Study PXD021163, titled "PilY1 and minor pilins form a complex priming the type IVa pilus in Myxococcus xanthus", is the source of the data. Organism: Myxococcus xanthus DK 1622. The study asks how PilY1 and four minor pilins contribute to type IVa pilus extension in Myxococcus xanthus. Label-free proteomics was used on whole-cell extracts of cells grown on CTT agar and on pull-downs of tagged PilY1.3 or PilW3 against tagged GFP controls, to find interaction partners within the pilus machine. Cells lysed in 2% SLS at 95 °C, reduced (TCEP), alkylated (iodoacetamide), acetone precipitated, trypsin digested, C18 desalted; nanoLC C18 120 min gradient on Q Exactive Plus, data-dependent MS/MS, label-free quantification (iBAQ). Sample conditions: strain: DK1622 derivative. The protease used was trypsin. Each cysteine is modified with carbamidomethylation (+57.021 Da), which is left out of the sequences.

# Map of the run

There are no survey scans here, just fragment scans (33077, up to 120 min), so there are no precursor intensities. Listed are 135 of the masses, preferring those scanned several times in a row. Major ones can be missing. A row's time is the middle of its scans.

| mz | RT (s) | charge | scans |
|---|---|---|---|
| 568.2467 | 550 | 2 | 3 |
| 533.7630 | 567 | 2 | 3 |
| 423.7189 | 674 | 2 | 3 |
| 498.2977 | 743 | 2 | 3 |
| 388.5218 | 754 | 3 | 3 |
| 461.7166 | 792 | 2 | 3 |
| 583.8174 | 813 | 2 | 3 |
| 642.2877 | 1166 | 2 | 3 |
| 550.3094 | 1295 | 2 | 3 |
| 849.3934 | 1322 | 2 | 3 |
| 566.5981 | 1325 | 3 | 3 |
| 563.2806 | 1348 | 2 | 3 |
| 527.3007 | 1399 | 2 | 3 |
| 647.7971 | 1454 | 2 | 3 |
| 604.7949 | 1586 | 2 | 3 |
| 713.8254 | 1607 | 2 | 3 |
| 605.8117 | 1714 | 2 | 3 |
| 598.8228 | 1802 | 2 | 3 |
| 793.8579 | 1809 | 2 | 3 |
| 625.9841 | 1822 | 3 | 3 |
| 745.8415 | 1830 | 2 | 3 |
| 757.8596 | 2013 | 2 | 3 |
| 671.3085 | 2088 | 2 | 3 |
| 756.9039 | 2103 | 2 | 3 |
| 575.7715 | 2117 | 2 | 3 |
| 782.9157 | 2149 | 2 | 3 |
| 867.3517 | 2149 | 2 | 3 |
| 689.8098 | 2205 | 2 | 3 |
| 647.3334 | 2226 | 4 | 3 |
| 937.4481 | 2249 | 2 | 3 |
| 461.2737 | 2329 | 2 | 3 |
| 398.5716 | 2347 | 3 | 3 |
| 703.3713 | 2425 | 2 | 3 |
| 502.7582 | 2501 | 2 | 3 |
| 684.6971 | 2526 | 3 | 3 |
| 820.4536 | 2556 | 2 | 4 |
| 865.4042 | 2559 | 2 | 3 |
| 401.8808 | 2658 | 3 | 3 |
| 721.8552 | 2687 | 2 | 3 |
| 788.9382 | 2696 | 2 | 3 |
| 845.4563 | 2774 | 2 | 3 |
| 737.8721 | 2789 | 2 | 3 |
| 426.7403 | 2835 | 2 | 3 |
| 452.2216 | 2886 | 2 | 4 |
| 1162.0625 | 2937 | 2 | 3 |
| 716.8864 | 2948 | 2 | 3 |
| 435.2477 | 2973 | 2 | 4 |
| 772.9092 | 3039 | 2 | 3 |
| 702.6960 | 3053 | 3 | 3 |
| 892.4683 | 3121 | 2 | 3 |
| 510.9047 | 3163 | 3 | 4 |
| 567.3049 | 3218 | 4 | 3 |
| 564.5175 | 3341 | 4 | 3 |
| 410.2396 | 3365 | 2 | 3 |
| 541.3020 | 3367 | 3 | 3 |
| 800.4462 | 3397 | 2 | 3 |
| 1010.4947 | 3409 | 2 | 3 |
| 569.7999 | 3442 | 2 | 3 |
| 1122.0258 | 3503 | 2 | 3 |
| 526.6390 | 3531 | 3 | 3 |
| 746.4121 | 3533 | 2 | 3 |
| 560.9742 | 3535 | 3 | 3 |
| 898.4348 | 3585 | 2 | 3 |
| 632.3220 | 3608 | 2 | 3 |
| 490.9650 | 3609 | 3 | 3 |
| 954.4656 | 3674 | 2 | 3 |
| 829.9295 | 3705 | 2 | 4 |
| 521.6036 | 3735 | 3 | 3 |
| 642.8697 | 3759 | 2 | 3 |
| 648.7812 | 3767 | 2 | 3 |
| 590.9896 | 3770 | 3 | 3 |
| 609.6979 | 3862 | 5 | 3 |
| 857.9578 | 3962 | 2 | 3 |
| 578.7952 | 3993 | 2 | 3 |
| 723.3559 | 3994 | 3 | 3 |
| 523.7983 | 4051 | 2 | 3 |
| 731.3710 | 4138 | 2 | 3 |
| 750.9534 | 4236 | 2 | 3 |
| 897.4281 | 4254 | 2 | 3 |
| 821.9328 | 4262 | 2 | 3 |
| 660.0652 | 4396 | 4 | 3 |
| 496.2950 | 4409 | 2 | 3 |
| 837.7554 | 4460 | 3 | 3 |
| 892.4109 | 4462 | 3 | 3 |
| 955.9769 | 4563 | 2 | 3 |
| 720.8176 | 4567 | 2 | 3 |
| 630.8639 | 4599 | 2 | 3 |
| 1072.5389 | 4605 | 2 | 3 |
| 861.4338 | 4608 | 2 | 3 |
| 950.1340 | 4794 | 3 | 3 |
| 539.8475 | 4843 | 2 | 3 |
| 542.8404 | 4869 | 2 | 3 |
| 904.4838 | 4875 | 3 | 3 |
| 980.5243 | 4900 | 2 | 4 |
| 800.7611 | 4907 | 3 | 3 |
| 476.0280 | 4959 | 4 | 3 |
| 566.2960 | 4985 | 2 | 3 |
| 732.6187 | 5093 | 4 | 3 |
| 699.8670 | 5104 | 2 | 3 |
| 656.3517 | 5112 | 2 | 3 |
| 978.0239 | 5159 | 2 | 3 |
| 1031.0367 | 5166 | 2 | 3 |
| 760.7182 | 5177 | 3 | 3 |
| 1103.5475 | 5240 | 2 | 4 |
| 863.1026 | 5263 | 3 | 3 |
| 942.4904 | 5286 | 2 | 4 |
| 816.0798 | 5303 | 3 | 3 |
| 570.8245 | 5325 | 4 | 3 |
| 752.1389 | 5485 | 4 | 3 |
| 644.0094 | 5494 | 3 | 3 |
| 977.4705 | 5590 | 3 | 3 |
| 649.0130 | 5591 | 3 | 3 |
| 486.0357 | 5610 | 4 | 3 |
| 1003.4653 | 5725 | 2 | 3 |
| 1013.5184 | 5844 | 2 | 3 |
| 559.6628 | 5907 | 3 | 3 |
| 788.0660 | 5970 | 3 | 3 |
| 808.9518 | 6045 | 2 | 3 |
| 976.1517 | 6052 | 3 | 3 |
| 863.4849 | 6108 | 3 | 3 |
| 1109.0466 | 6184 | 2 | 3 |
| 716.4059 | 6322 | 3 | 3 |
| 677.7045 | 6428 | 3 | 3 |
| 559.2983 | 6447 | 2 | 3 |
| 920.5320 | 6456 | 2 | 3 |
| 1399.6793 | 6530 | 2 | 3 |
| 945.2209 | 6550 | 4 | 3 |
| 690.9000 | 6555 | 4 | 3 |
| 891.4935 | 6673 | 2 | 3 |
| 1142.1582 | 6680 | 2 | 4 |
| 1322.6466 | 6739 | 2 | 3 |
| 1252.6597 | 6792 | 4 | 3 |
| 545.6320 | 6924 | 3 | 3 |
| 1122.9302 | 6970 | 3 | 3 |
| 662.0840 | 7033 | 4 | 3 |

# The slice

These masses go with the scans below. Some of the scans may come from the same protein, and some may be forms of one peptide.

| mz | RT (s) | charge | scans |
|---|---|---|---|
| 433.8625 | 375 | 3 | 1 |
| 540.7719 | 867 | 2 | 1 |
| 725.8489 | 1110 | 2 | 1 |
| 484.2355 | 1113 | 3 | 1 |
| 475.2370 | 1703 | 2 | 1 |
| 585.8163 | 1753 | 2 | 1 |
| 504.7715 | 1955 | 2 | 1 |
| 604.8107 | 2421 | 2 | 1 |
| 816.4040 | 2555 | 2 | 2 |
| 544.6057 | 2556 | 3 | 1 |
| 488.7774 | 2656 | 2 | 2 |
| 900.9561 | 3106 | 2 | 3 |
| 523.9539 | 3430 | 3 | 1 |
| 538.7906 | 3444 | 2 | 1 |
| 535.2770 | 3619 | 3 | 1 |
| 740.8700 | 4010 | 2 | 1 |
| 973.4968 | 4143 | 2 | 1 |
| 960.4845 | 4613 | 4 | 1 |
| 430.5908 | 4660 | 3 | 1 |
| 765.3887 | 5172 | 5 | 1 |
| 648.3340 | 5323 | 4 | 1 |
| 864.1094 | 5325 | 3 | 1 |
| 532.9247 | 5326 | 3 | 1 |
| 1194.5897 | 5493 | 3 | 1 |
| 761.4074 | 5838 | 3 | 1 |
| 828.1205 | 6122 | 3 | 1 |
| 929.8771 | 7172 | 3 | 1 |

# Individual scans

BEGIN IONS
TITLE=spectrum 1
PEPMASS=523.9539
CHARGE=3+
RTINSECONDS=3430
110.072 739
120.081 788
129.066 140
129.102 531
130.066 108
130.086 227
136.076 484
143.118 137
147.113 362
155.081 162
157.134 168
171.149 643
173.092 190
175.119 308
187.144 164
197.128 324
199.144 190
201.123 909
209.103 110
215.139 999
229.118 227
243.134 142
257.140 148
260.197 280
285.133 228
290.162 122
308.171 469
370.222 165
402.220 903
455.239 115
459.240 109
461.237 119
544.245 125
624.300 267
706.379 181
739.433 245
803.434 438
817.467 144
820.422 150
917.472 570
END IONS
Likeliest peptide: VVAVHFPPVYANEK, good
Fragment annotation: immonium F = 120.081, immonium H = 110.072, a2 = 171.149, y8 = 917.472, y1-H2O = 129.102, immonium Y = 136.076, int. AVH = 308.171, y1 = 147.113, y5 = 624.300, y1-NH3 = 130.086, b2 = 199.144, y7 = 820.422, y4 = 461.237, int. AVHF = 455.239, y8++ = 459.240

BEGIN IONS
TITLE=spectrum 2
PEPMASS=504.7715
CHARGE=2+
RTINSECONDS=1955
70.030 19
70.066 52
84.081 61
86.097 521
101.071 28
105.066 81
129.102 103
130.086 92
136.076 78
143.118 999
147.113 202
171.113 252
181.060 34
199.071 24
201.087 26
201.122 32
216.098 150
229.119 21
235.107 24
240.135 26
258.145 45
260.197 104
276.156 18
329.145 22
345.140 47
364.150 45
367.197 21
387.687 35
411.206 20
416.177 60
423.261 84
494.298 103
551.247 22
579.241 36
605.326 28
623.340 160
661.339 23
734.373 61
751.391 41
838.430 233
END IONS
Likeliest peptide: GLSQEAYLK, firm
Fragment annotation: a2 = 143.118, immonium L/I = 86.097, b2 = 171.113, y7 = 838.430, y1 = 147.113, y5 = 623.340, int. SQ = 216.098, y2 = 260.197, y1-H2O = 129.102, y4 = 494.298, y1-NH3 = 130.086, y3 = 423.261, immonium Y = 136.076, immonium K-NH3 = 84.081, y6-NH3 = 734.373, int. SQEA = 416.177, int. SQE = 345.140, int. EAY = 364.150, b3 = 258.145, y6 = 751.391, int. LS = 201.122, immonium Q = 101.071, y5-H2O = 605.326, b3-H2O = 240.135, int. EA = 201.087, int. AY = 235.107, int. QEA = 329.145, y6-H2O++ = 367.197, y7-NH3++ = 411.206

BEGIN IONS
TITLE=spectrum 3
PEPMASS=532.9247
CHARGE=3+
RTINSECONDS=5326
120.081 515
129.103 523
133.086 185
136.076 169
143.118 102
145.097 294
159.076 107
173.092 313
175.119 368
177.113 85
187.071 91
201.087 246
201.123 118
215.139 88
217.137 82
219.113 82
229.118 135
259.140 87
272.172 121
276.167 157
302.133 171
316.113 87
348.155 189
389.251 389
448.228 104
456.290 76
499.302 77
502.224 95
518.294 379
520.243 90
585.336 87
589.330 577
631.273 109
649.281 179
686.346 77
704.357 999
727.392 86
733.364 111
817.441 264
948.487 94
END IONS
Likeliest peptide: TAEFAEMLDAELTR, firm
Fragment annotation: y6 = 704.357, y5 = 589.330, immonium F = 120.081, y3 = 389.251, y4 = 518.294, y1 = 175.119, b2 = 173.092, a2 = 145.097, y7 = 817.441, int. AE = 201.087, int. AEF = 348.155, b6 = 649.281, b3 = 302.133, y2 = 276.167, int. LD = 229.118, int. LD-CO = 201.123, b6-H2O = 631.273, int. DA-CO = 159.076, y8 = 948.487, int. DA = 187.071, b5 = 520.243, int. LT = 215.139, int. DAE = 316.113, y2-NH3 = 259.140, int. FA = 219.113, y6-H2O = 686.346

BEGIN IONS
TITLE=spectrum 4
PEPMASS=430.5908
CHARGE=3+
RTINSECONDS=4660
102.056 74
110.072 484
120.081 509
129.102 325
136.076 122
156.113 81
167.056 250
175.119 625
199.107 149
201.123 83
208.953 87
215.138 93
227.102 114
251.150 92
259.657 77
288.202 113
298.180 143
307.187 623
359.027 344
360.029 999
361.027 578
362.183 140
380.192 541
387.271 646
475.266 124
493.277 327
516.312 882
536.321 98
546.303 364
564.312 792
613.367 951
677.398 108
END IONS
Likeliest peptide: ELHLALPEVLR, firm
Fragment annotation: y5 = 613.367, y4 = 516.312, b5 = 564.312, y3 = 387.271, y1 = 175.119, y5++ = 307.187, b3 = 380.192, immonium H = 110.072, b5-H2O = 546.303, b4 = 493.277, int. PE-CO = 199.107, y5-H2O++ = 298.180, b3-H2O = 362.183, b4-H2O = 475.266, int. PE = 227.102, y2 = 288.202, b6 = 677.398, a5 = 536.321, a2 = 215.138, int. LH = 251.150, a1 = 102.056

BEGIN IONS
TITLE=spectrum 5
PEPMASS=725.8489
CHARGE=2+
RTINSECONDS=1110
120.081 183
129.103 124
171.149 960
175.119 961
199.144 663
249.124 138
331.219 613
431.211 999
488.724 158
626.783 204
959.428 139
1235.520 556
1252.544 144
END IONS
Likeliest peptide: VVFEDEQSGERR, good
Fragment annotation: y7++ = 431.211, y1 = 175.119, a2 = 171.149, b2 = 199.144, y2 = 331.219, y10-NH3 = 1235.520, y10++ = 626.783, immonium F = 120.081, y8++ = 488.724, y10 = 1252.544

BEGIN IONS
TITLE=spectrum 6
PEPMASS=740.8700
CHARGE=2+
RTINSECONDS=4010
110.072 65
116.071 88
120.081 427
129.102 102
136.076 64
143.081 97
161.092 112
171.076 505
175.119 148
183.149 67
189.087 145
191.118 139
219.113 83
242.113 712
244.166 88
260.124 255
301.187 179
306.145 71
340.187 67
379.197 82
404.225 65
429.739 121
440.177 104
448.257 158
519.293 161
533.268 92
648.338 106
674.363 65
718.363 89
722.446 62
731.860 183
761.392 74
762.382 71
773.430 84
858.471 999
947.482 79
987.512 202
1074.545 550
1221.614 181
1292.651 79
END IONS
Likeliest peptide: STAFSEPIEAFGPK, firm
Fragment annotation: y8 = 858.471, b3-H2O = 242.113, y10 = 1074.545, b2-H2O = 171.076, immonium F = 120.081, b3 = 260.124, y9 = 987.512, precursor-H2O++ = 731.860, y11 = 1221.614, y3 = 301.187, y5 = 519.293, y4 = 448.257, b2 = 189.087, int. AF-CO = 191.118, y8++ = 429.739, a2 = 161.092, y6 = 648.338, y1-H2O = 129.102, y2 = 244.166, int. AF = 219.113, y12 = 1292.651, int. AFS = 306.145, int. EPI = 340.187

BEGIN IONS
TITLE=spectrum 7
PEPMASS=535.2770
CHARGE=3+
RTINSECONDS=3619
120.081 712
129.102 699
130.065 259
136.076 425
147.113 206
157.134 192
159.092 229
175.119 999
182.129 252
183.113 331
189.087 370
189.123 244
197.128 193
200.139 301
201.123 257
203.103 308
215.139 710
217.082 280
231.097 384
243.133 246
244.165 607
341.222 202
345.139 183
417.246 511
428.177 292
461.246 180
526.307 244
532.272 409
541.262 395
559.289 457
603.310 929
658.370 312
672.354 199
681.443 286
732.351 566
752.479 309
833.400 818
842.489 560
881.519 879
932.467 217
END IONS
Likeliest peptide: SEQTLIVTEADLER, firm
Fragment annotation: y1 = 175.119, y5 = 603.310, y7 = 833.400, y6 = 732.351, y3 = 417.246, y4 = 532.272, b5-H2O = 541.262, a2 = 189.087, b4-H2O = 428.177, b2 = 217.082, y8 = 932.467, b6 = 672.354, b3 = 345.139

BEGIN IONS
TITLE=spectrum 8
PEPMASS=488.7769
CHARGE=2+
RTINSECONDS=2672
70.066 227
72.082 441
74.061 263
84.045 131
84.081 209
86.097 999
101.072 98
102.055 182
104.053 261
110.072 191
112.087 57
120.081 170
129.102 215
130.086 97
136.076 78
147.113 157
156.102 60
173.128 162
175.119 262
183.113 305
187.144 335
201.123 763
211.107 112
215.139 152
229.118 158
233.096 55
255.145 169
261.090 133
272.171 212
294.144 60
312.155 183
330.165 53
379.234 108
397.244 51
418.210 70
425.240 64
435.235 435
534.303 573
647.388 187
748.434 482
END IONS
Likeliest peptide: EVTLVYPR, firm
Fragment annotation: immonium L/I = 86.097, a2 = 201.123, y4 = 534.303, y6 = 748.434, immonium V = 72.082, y3 = 435.235, int. TL-CO = 187.144, immonium T = 74.061, y1 = 175.119, immonium P = 70.066, y2 = 272.171, y5 = 647.388, b3-H2O = 312.155, a1 = 102.055, y2-NH3 = 255.145, b2 = 229.118, int. TL = 215.139, immonium E-H2O = 84.045, b2-H2O = 211.107, immonium Y = 136.076, y3-NH3 = 418.210, b4-H2O = 425.240, immonium R-NH3 = 112.087, b3 = 330.165

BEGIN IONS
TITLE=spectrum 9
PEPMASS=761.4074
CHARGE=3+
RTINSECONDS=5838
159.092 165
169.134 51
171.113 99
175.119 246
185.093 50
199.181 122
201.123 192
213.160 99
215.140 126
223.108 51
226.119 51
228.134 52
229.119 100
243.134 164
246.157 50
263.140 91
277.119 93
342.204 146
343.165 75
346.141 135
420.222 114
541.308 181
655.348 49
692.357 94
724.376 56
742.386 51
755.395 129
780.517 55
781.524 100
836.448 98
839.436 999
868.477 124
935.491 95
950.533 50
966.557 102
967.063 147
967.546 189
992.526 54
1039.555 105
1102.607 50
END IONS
Likeliest peptide: LEVENAVIVFESLPSNPTPAR, firm
Fragment annotation: y8 = 839.436, y1 = 175.119, int. SL = 201.123, b9 = 967.546, y5 = 541.308, b2 = 243.134, b3 = 342.204, b7 = 755.395, a2 = 215.140, b8 = 868.477, y8++ = 420.222, y10 = 1039.555, int. EV = 229.119, int. AV = 171.113, int. VI = 213.160, y9-NH3 = 935.491, int. FE = 277.119, y7-H2O = 724.376, y7 = 742.386, y2 = 246.157, int. PS = 185.093, y6 = 655.348

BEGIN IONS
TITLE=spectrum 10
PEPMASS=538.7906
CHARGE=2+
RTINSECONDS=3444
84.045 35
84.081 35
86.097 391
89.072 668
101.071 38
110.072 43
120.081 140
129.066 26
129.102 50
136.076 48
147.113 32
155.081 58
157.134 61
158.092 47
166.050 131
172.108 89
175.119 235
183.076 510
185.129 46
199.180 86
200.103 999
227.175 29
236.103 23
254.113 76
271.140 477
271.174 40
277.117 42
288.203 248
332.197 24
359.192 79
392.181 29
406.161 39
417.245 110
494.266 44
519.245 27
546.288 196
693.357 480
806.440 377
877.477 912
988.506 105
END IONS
Likeliest peptide: AQALFEELR, firm
Fragment annotation: b2 = 200.103, y7 = 877.477, b2-NH3 = 183.076, y5 = 693.357, b3 = 271.140, immonium L/I = 86.097, y6 = 806.440, y2 = 288.203, y1 = 175.119, y4 = 546.288, immonium F = 120.081, y3 = 417.245, y8-NH3 = 988.506, a2 = 172.108, b3-NH3 = 254.113, int. AL-CO = 157.134, y1-NH3 = 158.092, int. AL = 185.129, y8-H2O++ = 494.266, int. FE = 277.117, y2-NH3 = 271.174, int. FEE = 406.161, immonium Q = 101.071, immonium E-H2O = 84.045, int. LFEE = 519.245, int. ALF = 332.197

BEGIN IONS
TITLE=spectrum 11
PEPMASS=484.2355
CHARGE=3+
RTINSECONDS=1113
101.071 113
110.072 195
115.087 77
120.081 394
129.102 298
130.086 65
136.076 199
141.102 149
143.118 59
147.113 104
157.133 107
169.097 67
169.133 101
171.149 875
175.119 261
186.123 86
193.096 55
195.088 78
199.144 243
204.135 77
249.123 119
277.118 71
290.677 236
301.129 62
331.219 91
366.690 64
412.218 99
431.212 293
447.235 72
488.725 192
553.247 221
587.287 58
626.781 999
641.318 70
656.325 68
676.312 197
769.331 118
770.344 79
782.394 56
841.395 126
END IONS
Same neutral mass as scan 5, at another charge and at about the same time. Shared peaks include scan 5's b2, y1, y2, y7++, y8++ and y10++.
Likeliest peptide: VVFEDEQSGERR, firm
Fragment annotation: y10++ = 626.781, a2 = 171.149, immonium F = 120.081, y7++ = 431.212, y1 = 175.119, b2 = 199.144, y9++ = 553.247, y11++ = 676.312, y8++ = 488.725, int. FE-CO = 249.123, immonium Q = 101.071, y2 = 331.219, int. FE = 277.118, y6++ = 366.690, y5-NH3 = 587.287

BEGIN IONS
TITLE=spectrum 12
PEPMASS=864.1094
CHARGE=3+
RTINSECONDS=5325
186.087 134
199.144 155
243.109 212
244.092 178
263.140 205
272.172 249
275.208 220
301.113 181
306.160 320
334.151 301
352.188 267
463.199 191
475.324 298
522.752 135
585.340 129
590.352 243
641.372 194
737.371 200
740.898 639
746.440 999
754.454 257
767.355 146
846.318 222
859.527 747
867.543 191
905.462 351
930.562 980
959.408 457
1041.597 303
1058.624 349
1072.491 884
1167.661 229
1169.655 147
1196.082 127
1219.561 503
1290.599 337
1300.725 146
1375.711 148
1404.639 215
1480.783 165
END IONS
Likeliest peptide: FWEMHDLLFANQQALGVDSLKK, firm
Fragment annotation: y7 = 746.440, y9 = 930.562, b8 = 1072.491, y8 = 859.527, b9 = 1219.561, b7 = 959.408, y10 = 1058.624, b10 = 1290.599, a2 = 306.160, y10-NH3 = 1041.597, y4 = 475.324, y5 = 590.352, b6 = 846.318, y2 = 275.208, b11 = 1404.639, int. NQ = 243.109, b3 = 463.199, y11-NH3 = 1169.655, y12 = 1300.725, int. AN = 186.087

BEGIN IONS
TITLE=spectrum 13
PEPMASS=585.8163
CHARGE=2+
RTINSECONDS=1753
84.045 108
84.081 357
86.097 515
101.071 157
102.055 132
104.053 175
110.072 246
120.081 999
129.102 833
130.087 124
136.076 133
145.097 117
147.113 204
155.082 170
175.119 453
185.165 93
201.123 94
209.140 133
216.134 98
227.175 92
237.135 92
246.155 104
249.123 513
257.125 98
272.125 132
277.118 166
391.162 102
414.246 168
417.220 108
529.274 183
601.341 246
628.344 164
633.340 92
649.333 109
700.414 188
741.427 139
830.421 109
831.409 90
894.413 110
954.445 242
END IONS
Likeliest peptide: VDGAQVALGNAR, firm
Fragment annotation: immonium L/I = 86.097, y1 = 175.119, y6 = 601.341, y7 = 700.414, immonium Q = 101.071, b3 = 272.125, immonium Q-NH3 = 84.045, y4 = 417.220, y2 = 246.155, int. GAQ = 257.125

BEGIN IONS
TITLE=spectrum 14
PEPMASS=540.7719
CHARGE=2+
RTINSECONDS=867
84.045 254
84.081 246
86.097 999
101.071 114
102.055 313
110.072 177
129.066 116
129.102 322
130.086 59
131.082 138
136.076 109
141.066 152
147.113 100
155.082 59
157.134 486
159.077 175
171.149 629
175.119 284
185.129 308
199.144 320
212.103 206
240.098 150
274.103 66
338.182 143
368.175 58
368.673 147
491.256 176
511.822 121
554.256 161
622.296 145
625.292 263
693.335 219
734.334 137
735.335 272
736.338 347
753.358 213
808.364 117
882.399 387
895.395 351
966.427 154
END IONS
Likeliest peptide: VVEQASEYR, firm
Fragment annotation: a2 = 171.149, y7 = 882.399, y6-NH3 = 736.338, b2 = 199.144, immonium E = 102.055, y1 = 175.119, y6-H2O = 735.335, y5 = 625.292, immonium E-H2O = 84.045, y6 = 753.358, y4 = 554.256, y6-NH3++ = 368.673, y2 = 338.182, immonium Q = 101.071, immonium Y = 136.076, y6-H2O++ = 368.175

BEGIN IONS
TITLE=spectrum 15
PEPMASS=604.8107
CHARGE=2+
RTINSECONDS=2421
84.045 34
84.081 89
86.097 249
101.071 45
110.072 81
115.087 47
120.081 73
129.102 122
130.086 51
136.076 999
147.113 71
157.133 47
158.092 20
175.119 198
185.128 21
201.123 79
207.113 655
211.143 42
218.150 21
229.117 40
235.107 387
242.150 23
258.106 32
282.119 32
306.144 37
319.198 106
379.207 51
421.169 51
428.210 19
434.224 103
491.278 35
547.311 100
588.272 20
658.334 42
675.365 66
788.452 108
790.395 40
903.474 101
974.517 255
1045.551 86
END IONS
Likeliest peptide: YAADLQLDTAK, firm
Fragment annotation: immonium Y = 136.076, a2 = 207.113, b2 = 235.107, y9 = 974.517, immonium L/I = 86.097, y1-H2O = 129.102, y7 = 788.452, y3 = 319.198, y4 = 434.224, y8 = 903.474, y5 = 547.311, immonium K-NH3 = 84.081, y10 = 1045.551, y2-NH3 = 201.123, y1 = 147.113, y6 = 675.365, b4 = 421.169, y1-NH3 = 130.086, immonium Q = 101.071, y6-NH3 = 658.334, int. DL = 229.117, b3 = 306.144, immonium Q-NH3 = 84.045, int. AAD = 258.106, int. LQ = 242.150, y2 = 218.150, int. ADLQ = 428.210

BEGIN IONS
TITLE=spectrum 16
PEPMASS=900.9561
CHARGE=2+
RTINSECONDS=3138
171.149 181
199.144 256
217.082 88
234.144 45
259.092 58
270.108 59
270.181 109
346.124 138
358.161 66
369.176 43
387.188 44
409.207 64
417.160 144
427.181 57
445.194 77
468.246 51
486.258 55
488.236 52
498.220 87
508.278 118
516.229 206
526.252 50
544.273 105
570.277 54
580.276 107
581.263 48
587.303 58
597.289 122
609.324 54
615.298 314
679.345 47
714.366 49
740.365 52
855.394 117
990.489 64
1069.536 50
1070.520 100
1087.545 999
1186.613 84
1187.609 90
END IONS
Likeliest peptide: VVASEEVPPDVVTMNSK, firm
Fragment annotation: y10 = 1087.545, b6 = 615.298, b2 = 199.144, a2 = 171.149, int. ASEE = 417.160, int. SEE = 346.124, b6-H2O = 597.289, int. PPDVV = 508.278, b3 = 270.181, y5 = 580.276, y10++ = 544.273, y10-NH3 = 1070.520, y11 isotope = 1187.609, int. SE = 217.082, y11 = 1186.613, int. SEEV = 445.194, int. EEV = 358.161, int. VPPD = 409.207, y9 = 990.489, int. EE = 259.092, a6 = 587.303, b5 = 486.258, int. PPDVVT = 609.324, b5-H2O = 468.246, y10-H2O = 1069.536, b7 = 714.366, y6 = 679.345, y2 = 234.144, int. VASE = 387.188

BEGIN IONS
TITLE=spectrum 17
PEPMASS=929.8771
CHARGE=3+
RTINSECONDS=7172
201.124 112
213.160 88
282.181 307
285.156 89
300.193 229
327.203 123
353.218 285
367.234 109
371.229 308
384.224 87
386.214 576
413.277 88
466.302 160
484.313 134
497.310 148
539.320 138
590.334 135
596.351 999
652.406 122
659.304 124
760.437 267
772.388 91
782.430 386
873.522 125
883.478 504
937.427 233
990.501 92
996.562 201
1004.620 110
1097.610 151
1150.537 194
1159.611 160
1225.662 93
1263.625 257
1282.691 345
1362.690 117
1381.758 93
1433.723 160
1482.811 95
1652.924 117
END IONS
Likeliest peptide: ISVLAPIGSALIGLTVGQTITWPLPGGR, firm
Fragment annotation: y6 = 596.351, y4 = 386.214, y8 = 883.478, y7 = 782.430, y12 = 1282.691, int. SVLA = 371.229, b3-H2O = 282.181, b3 = 300.193, y9 = 996.562, b5-H2O = 466.302, y10 = 1097.610, int. PIGSAL = 539.320, b5 = 484.313, y16 = 1652.924, b2 = 201.124, b11-H2O = 1004.620, y14 = 1482.811, y13 = 1381.758, y11 = 1225.662, int. VGQ = 285.156, b4 = 413.277
Probable second peptide in the scan: LVGGVAVINVGAATETEMK/2 at m/z 930.00, with b2 = 213.160, b4 = 327.203, b6 = 497.310, y9 = 937.427, y11 = 1150.537, y12 = 1263.625, y13 = 1362.690, y14 = 1433.723

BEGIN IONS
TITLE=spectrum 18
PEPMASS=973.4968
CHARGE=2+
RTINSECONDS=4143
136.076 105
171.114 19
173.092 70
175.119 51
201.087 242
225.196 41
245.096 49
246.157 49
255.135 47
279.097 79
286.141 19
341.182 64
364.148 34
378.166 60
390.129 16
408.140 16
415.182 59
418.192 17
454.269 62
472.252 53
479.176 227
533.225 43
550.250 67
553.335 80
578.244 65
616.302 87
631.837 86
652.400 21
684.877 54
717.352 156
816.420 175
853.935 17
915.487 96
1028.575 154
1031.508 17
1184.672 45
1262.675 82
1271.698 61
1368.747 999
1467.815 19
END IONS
Likeliest peptide: AEYDVPSGVLVVTGSPEAR, firm
Fragment annotation: y14 = 1368.747, b2 = 201.087, b4 = 479.176, y8 = 816.420, y7 = 717.352, y10 = 1028.575, immonium Y = 136.076, y9 = 915.487, y6 = 616.302, int. PSGVLV = 553.335, int. YD = 279.097, a2 = 173.092, a5 = 550.250, b5 = 578.244, int. VPSG = 341.182, int. PSGVL = 454.269, y13 = 1271.698, int. YDV = 378.166, y14++ = 684.877, y4 = 472.252, y1 = 175.119, y2 = 246.157, y12 = 1184.672, b3 = 364.148, y15 = 1467.815, b10 = 1031.508, int. EYD = 408.140, int. EYD-H2O = 390.129

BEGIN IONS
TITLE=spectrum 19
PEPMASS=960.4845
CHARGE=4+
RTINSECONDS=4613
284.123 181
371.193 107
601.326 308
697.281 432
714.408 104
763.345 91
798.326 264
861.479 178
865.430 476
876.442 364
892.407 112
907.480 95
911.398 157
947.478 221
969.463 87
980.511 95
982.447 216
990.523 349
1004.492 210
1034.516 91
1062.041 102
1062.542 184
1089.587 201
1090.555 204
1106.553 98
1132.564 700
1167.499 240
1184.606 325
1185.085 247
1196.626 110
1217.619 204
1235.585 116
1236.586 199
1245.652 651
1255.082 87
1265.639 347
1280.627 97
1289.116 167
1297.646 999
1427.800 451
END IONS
Likeliest peptide: IKEVYDGAAGQLPEGSTYEQM(+15.99)KPQIVEFLTQQPK, good
Fragment annotation: y22++ = 1297.646, b11 = 1132.564, b12 = 1245.652, y22+++ = 865.430, y12 = 1427.800, b8 = 876.442, y8 = 990.523, y22-CH4SO++ = 1265.639, y20++ = 1184.606, y5 = 601.326, b9 = 947.478, b10 = 1004.492, y9 = 1089.587, y17++ isotope = 1062.542, int. PEG = 284.123, y7 = 861.479, y22-NH3++ = 1289.116, y6 = 714.408, y17++ = 1062.041, y15-NH3++ = 907.480, y16++ = 980.511, b23++ = 1255.082

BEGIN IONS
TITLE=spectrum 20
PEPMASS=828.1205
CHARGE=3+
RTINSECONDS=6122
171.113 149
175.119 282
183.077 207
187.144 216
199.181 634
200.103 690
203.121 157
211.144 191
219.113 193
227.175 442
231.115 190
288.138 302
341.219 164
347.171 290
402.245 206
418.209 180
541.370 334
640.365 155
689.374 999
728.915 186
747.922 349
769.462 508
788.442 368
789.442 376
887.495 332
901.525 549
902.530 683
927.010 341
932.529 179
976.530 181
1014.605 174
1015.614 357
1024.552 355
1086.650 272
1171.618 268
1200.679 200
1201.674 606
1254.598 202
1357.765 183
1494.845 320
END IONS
Likeliest peptide: AQFALVTQEPLLFHGTVLDNLR, firm
Fragment annotation: b2 = 200.103, y9 = 1024.552, y13++ = 747.922, b17++ = 927.010, y8 = 887.495, y13 = 1494.845, b3 = 347.171, y1 = 175.119, y10 = 1171.618, b2-NH3 = 183.077, y3 = 402.245, y17++ = 976.530, b4 = 418.209

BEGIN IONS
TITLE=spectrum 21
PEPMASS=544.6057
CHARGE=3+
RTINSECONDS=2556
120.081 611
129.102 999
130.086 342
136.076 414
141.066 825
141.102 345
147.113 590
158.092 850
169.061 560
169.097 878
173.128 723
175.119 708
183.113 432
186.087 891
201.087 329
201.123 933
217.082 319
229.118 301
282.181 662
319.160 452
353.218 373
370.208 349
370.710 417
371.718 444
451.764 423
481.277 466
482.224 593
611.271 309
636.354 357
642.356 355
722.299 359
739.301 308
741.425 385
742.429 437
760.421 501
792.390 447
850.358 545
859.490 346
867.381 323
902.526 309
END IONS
Likeliest peptide: ANPALAQVQQEYGDK, good
Fragment annotation: y1-H2O = 129.102, b2 = 186.087, a2 = 158.092, int. PAL = 282.181, y4 = 482.224, y1 = 147.113, b2-NH3 = 169.061, y7-NH3 = 850.358, int. PALAQ = 481.277, y3 = 319.160, immonium Y = 136.076, int. PALA = 353.218, y6-NH3 = 722.299, y1-NH3 = 130.086, y7 = 867.381, y5 = 611.271

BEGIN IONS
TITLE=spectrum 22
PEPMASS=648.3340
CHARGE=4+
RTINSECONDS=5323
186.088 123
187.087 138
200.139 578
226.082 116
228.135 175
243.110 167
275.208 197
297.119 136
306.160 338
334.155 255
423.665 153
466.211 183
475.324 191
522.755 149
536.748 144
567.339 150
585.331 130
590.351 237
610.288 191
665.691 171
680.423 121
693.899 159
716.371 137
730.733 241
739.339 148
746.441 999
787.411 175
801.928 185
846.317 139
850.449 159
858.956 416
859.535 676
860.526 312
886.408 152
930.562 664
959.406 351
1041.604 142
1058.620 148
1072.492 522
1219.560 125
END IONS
The same neutral mass as scan 12, in a different charge state and at about the same time. The peaks in common include scan 12's b8, b9, y2, y4, y5, y7, y9 and y10.
Likeliest peptide: FWEMHDLLFANQQALGVDSLKK, firm
Fragment annotation: y7 = 746.441, y9 = 930.562, b8 = 1072.492, b7 = 959.406, a2 = 306.160, b2 = 334.155, y5 = 590.351, y2 = 275.208, y4 = 475.324, b9++ = 610.288, int. NQ = 243.110, b6++ = 423.665, y10 = 1058.620, b8++ = 536.748, b6 = 846.317, y11-NH3++ = 585.331, b9 = 1219.560, int. AN = 186.088

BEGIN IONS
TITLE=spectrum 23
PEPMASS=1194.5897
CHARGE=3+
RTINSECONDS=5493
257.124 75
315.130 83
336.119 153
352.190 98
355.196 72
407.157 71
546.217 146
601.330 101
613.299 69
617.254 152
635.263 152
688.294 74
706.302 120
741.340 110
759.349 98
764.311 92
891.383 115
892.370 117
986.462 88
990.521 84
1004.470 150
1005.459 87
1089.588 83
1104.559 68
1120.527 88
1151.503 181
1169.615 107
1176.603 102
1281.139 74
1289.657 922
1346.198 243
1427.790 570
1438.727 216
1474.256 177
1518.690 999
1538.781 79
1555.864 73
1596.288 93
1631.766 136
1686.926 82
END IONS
Compared with scan 19, this peptide measures about 257.16 Da lighter. The peaks in common include that scan's y5, y8, y9 and y12.
Likeliest peptide: EVYDGAAGQLPEGSTYEQMKPQIVEFLTQQPK, good
Fragment annotation: y22++ = 1289.657, y12 = 1427.790, y23++ = 1346.198, y25++ = 1438.727, y26++ = 1474.256, int. YDG = 336.119, b6-H2O = 617.254, b6 = 635.263, b10 = 1004.470, b5-H2O = 546.217, b7 = 706.302, b9 = 891.383, y20++ = 1176.603, y5 = 601.330, b10-H2O = 986.462, y8 = 990.521, y9 = 1089.588, int. DGAA = 315.130, y14 = 1686.926, int. QQ = 257.124, b7-H2O = 688.294, y22-NH3++ = 1281.139, y13 = 1555.864, y3-NH3 = 355.196, int. YDGA = 407.157, y18++ = 1104.559
Probable second peptide in the scan: VASDDGTLLPWDGETMGELEVR/2 at m/z 1195.56, with b8 = 759.349, y10 = 1120.527, y13 = 1518.690, y14 = 1631.766

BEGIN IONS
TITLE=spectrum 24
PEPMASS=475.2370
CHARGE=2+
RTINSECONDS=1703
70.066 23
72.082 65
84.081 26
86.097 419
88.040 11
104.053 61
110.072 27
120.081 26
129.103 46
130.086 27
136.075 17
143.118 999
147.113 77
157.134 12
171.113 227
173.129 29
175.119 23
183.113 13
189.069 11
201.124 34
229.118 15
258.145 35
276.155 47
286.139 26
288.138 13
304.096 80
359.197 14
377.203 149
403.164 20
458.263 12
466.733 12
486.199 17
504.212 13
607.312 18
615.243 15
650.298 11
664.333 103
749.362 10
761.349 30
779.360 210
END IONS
Likeliest peptide: GLDGMVTEK, firm
Fragment annotation: a2 = 143.118, immonium L/I = 86.097, b2 = 171.113, y7 = 779.360, y3 = 377.203, y6 = 664.333, int. DGM = 304.096, y1 = 147.113, immonium V = 72.082, immonium M = 104.053, y2 = 276.155, y1-H2O = 129.103, a3 = 258.145, int. VT = 201.124, y7-H2O = 761.349, int. VT-CO = 173.129, y1-NH3 = 130.086, immonium K-NH3 = 84.081, b3 = 286.139, int. DGMV = 403.164, y5 = 607.312, int. LD = 229.118, int. GMV = 288.138, int. VT-H2O = 183.113, y4-H2O = 458.263, immonium D = 88.040, int. GM = 189.069

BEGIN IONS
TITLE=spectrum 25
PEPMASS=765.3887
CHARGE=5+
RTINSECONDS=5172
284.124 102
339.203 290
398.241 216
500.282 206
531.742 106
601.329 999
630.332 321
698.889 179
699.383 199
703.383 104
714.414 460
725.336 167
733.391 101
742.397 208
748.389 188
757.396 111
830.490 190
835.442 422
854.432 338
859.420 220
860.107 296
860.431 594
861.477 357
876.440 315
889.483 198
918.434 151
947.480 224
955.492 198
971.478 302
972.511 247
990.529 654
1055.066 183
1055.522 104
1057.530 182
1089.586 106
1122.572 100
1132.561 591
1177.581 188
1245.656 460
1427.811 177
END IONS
Relative to scan 19, the neutral mass is about 16.00 Da lighter. Shared peaks include that scan's b11, b12, y5, y6, y7, y8, y9 and y12. Shifted by that mass, divided by the ion's charge: scan 19's y16++ to 972.511, y22+++ to 860.107.
Likeliest peptide: IKEVYDGAAGQLPEGSTYEQMKPQIVEFLTQQPK, good
Fragment annotation: y5 = 601.329, y8 = 990.529, b11 = 1132.561, y6 = 714.414, b12 = 1245.656, y14-NH3++ = 835.442, y7 = 861.477, b8 = 876.440, y22+++ = 860.107, int. QLP = 339.203, y16++ = 972.511, b9 = 947.480, b8-NH3 = 859.420, y4 = 500.282, b6 = 748.389, y12 = 1427.811, y9 = 1089.586, int. PEG = 284.124

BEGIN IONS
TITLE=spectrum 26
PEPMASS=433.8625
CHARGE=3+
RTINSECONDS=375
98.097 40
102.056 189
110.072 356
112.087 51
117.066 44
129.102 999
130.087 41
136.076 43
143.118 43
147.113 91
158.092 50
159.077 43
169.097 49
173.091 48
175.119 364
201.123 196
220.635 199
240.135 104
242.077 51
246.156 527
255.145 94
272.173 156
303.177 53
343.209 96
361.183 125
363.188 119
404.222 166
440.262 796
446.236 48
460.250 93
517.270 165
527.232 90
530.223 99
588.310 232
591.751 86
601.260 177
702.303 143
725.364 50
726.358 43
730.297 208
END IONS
Likeliest peptide: VEEGCHAAAEAR, firm
Fragment annotation: y2 = 246.156, y1 = 175.119, immonium H = 110.072, y6 = 588.310, a2 = 201.123, immonium E = 102.056, y5 = 517.270, y7++ = 363.188, y10-H2O++ = 527.232, y11-H2O++ = 591.751, immonium R-NH3 = 112.087, y7 = 725.364, y1-NH3 = 158.092, y4 = 446.236

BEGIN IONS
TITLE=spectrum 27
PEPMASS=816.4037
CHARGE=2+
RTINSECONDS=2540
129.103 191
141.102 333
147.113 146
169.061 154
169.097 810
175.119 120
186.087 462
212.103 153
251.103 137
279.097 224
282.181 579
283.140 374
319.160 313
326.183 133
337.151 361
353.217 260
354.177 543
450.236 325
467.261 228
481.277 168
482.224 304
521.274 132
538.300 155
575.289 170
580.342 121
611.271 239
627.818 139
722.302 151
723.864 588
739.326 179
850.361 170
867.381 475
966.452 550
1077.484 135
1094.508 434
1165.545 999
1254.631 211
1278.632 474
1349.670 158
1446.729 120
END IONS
The same neutral mass as scan 21, in a different charge state and at about the same time. Shared peaks include scan 21's b2, y1, y3, y4, y5 and y7.
Likeliest peptide: ANPALAQVQQEYGDK, firm
Fragment annotation: y10 = 1165.545, int. PA = 169.097, y13++ = 723.864, int. PAL = 282.181, y8 = 966.452, b4 = 354.177, y7 = 867.381, y11 = 1278.632, b2 = 186.087, y9 = 1094.508, b3 = 283.140, b4-NH3 = 337.151, int. PA-CO = 141.102, b5-NH3 = 450.236, y3 = 319.160, y4 = 482.224, int. PALA = 353.217, y5 = 611.271, b5 = 467.261, y1-H2O = 129.103, y6 = 739.326, y7-NH3 = 850.361, int. PALAQ = 481.277, y12 = 1349.670, b6 = 538.300, b2-NH3 = 169.061, int. NP = 212.103, y6-NH3 = 722.302, y1 = 147.113, y9-NH3 = 1077.484, a4 = 326.183, b6-NH3 = 521.274, int. PALAQV = 580.342, y13 = 1446.729

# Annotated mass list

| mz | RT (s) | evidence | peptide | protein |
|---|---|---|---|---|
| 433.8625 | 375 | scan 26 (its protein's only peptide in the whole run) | VEEGCHAAAEAR | Peptidase, S54 (Rhomboid) family (Q1D0U4) (rests on one peptide) |
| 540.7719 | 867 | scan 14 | VVEQASEYR | Amidase family protein (Q1D2X4) |
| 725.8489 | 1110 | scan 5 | VVFEDEQSGERR | rnk |
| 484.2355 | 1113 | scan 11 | VVFEDEQSGERR | rnk |
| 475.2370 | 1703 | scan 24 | GLDGMVTEK | Lipoprotein (Q1D2K1) |
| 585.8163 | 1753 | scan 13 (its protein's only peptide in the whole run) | VDGAQVALGNAR | Copper-translocating P-type ATPase (Q1D6W1) (rests on one peptide) |
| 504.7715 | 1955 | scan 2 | GLSQEAYLK | Lipoprotein (Q1D2K1) |
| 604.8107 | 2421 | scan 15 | YAADLQLDTAK | Lipoprotein (Q1D2K1) |
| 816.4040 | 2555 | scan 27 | ANPALAQVQQEYGDK | Lipoprotein (Q1D2K1) |
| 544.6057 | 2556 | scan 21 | ANPALAQVQQEYGDK | Lipoprotein (Q1D2K1) |
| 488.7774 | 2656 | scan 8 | EVTLVYPR | rnk |
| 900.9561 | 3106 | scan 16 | VVASEEVPPDVVTMNSK | rnk |
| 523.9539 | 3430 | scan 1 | VVAVHFPPVYANEK | Metallophosphoesterase (Q1DFF5) |
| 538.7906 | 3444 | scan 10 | AQALFEELR | Lipoprotein (Q1D2K1) |
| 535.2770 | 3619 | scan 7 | SEQTLIVTEADLER | rnk |
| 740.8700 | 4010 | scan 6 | STAFSEPIEAFGPK | Metallophosphoesterase (Q1DFF5) |
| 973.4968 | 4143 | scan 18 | AEYDVPSGVLVVTGSPEAR | Organic solvent tolerance-like N-terminal domain-containing protein (Q1DDF3) |
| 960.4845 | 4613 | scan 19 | IKEVYDGAAGQLPEGSTYEQM(+15.99)KPQIVEFLTQQPK | Lipoprotein (Q1D2K1) |
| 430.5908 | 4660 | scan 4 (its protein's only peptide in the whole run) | ELHLALPEVLR | ABC transporter, ATP-binding protein (Q1DBX4) (rests on one peptide) |
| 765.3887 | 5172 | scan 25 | IKEVYDGAAGQLPEGSTYEQMKPQIVEFLTQQPK | Lipoprotein (Q1D2K1) |
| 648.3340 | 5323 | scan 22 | FWEMHDLLFANQQALGVDSLKK | Lipoprotein (Q1D2K1) |
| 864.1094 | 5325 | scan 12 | FWEMHDLLFANQQALGVDSLKK | Lipoprotein (Q1D2K1) |
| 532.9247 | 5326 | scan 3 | TAEFAEMLDAELTR | rnk |
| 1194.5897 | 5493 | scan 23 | EVYDGAAGQLPEGSTYEQMKPQIVEFLTQQPK | Lipoprotein (Q1D2K1) |
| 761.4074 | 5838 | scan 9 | LEVENAVIVFESLPSNPTPAR | Organic solvent tolerance-like N-terminal domain-containing protein (Q1DDF3) |
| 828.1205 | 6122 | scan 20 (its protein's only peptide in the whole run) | AQFALVTQEPLLFHGTVLDNLR | ABC transporter, permease/ATP-binding protein (Q1D395) (rests on one peptide) |
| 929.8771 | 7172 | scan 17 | ISVLAPIGSALIGLTVGQTITWPLPGGR | rnk |

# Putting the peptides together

- Scans 1 and 6: 2 peptides of Metallophosphoesterase (MXAN_0344, Q1DFF5). These scans cover residues 175-202 of its 245 residues.
- Scans 2, 10, 12, 15, 19, 21, 22, 23, 24, 25 and 27: 8 peptides of Lipoprotein (MXAN_4966, Q1D2K1). These scans cover residues 83-91, 101-109, 124-157, 161-169, 222-236 and 268-300 of its 361 residues.
- Scans 3, 5, 7, 8, 11, 16 and 17: 6 peptides of Regulator of nucleoside diphosphate kinase (rnk, Q1D5H4). These scans cover residues 3-16, 29-42, 45-81 and 90-117 of its 138 residues.
- Scans 9 and 18: 2 peptides of Organic solvent tolerance-like N-terminal domain-containing protein (MXAN_1059, Q1DDF3). These scans cover residues 124-142 and 162-182 of its 208 residues.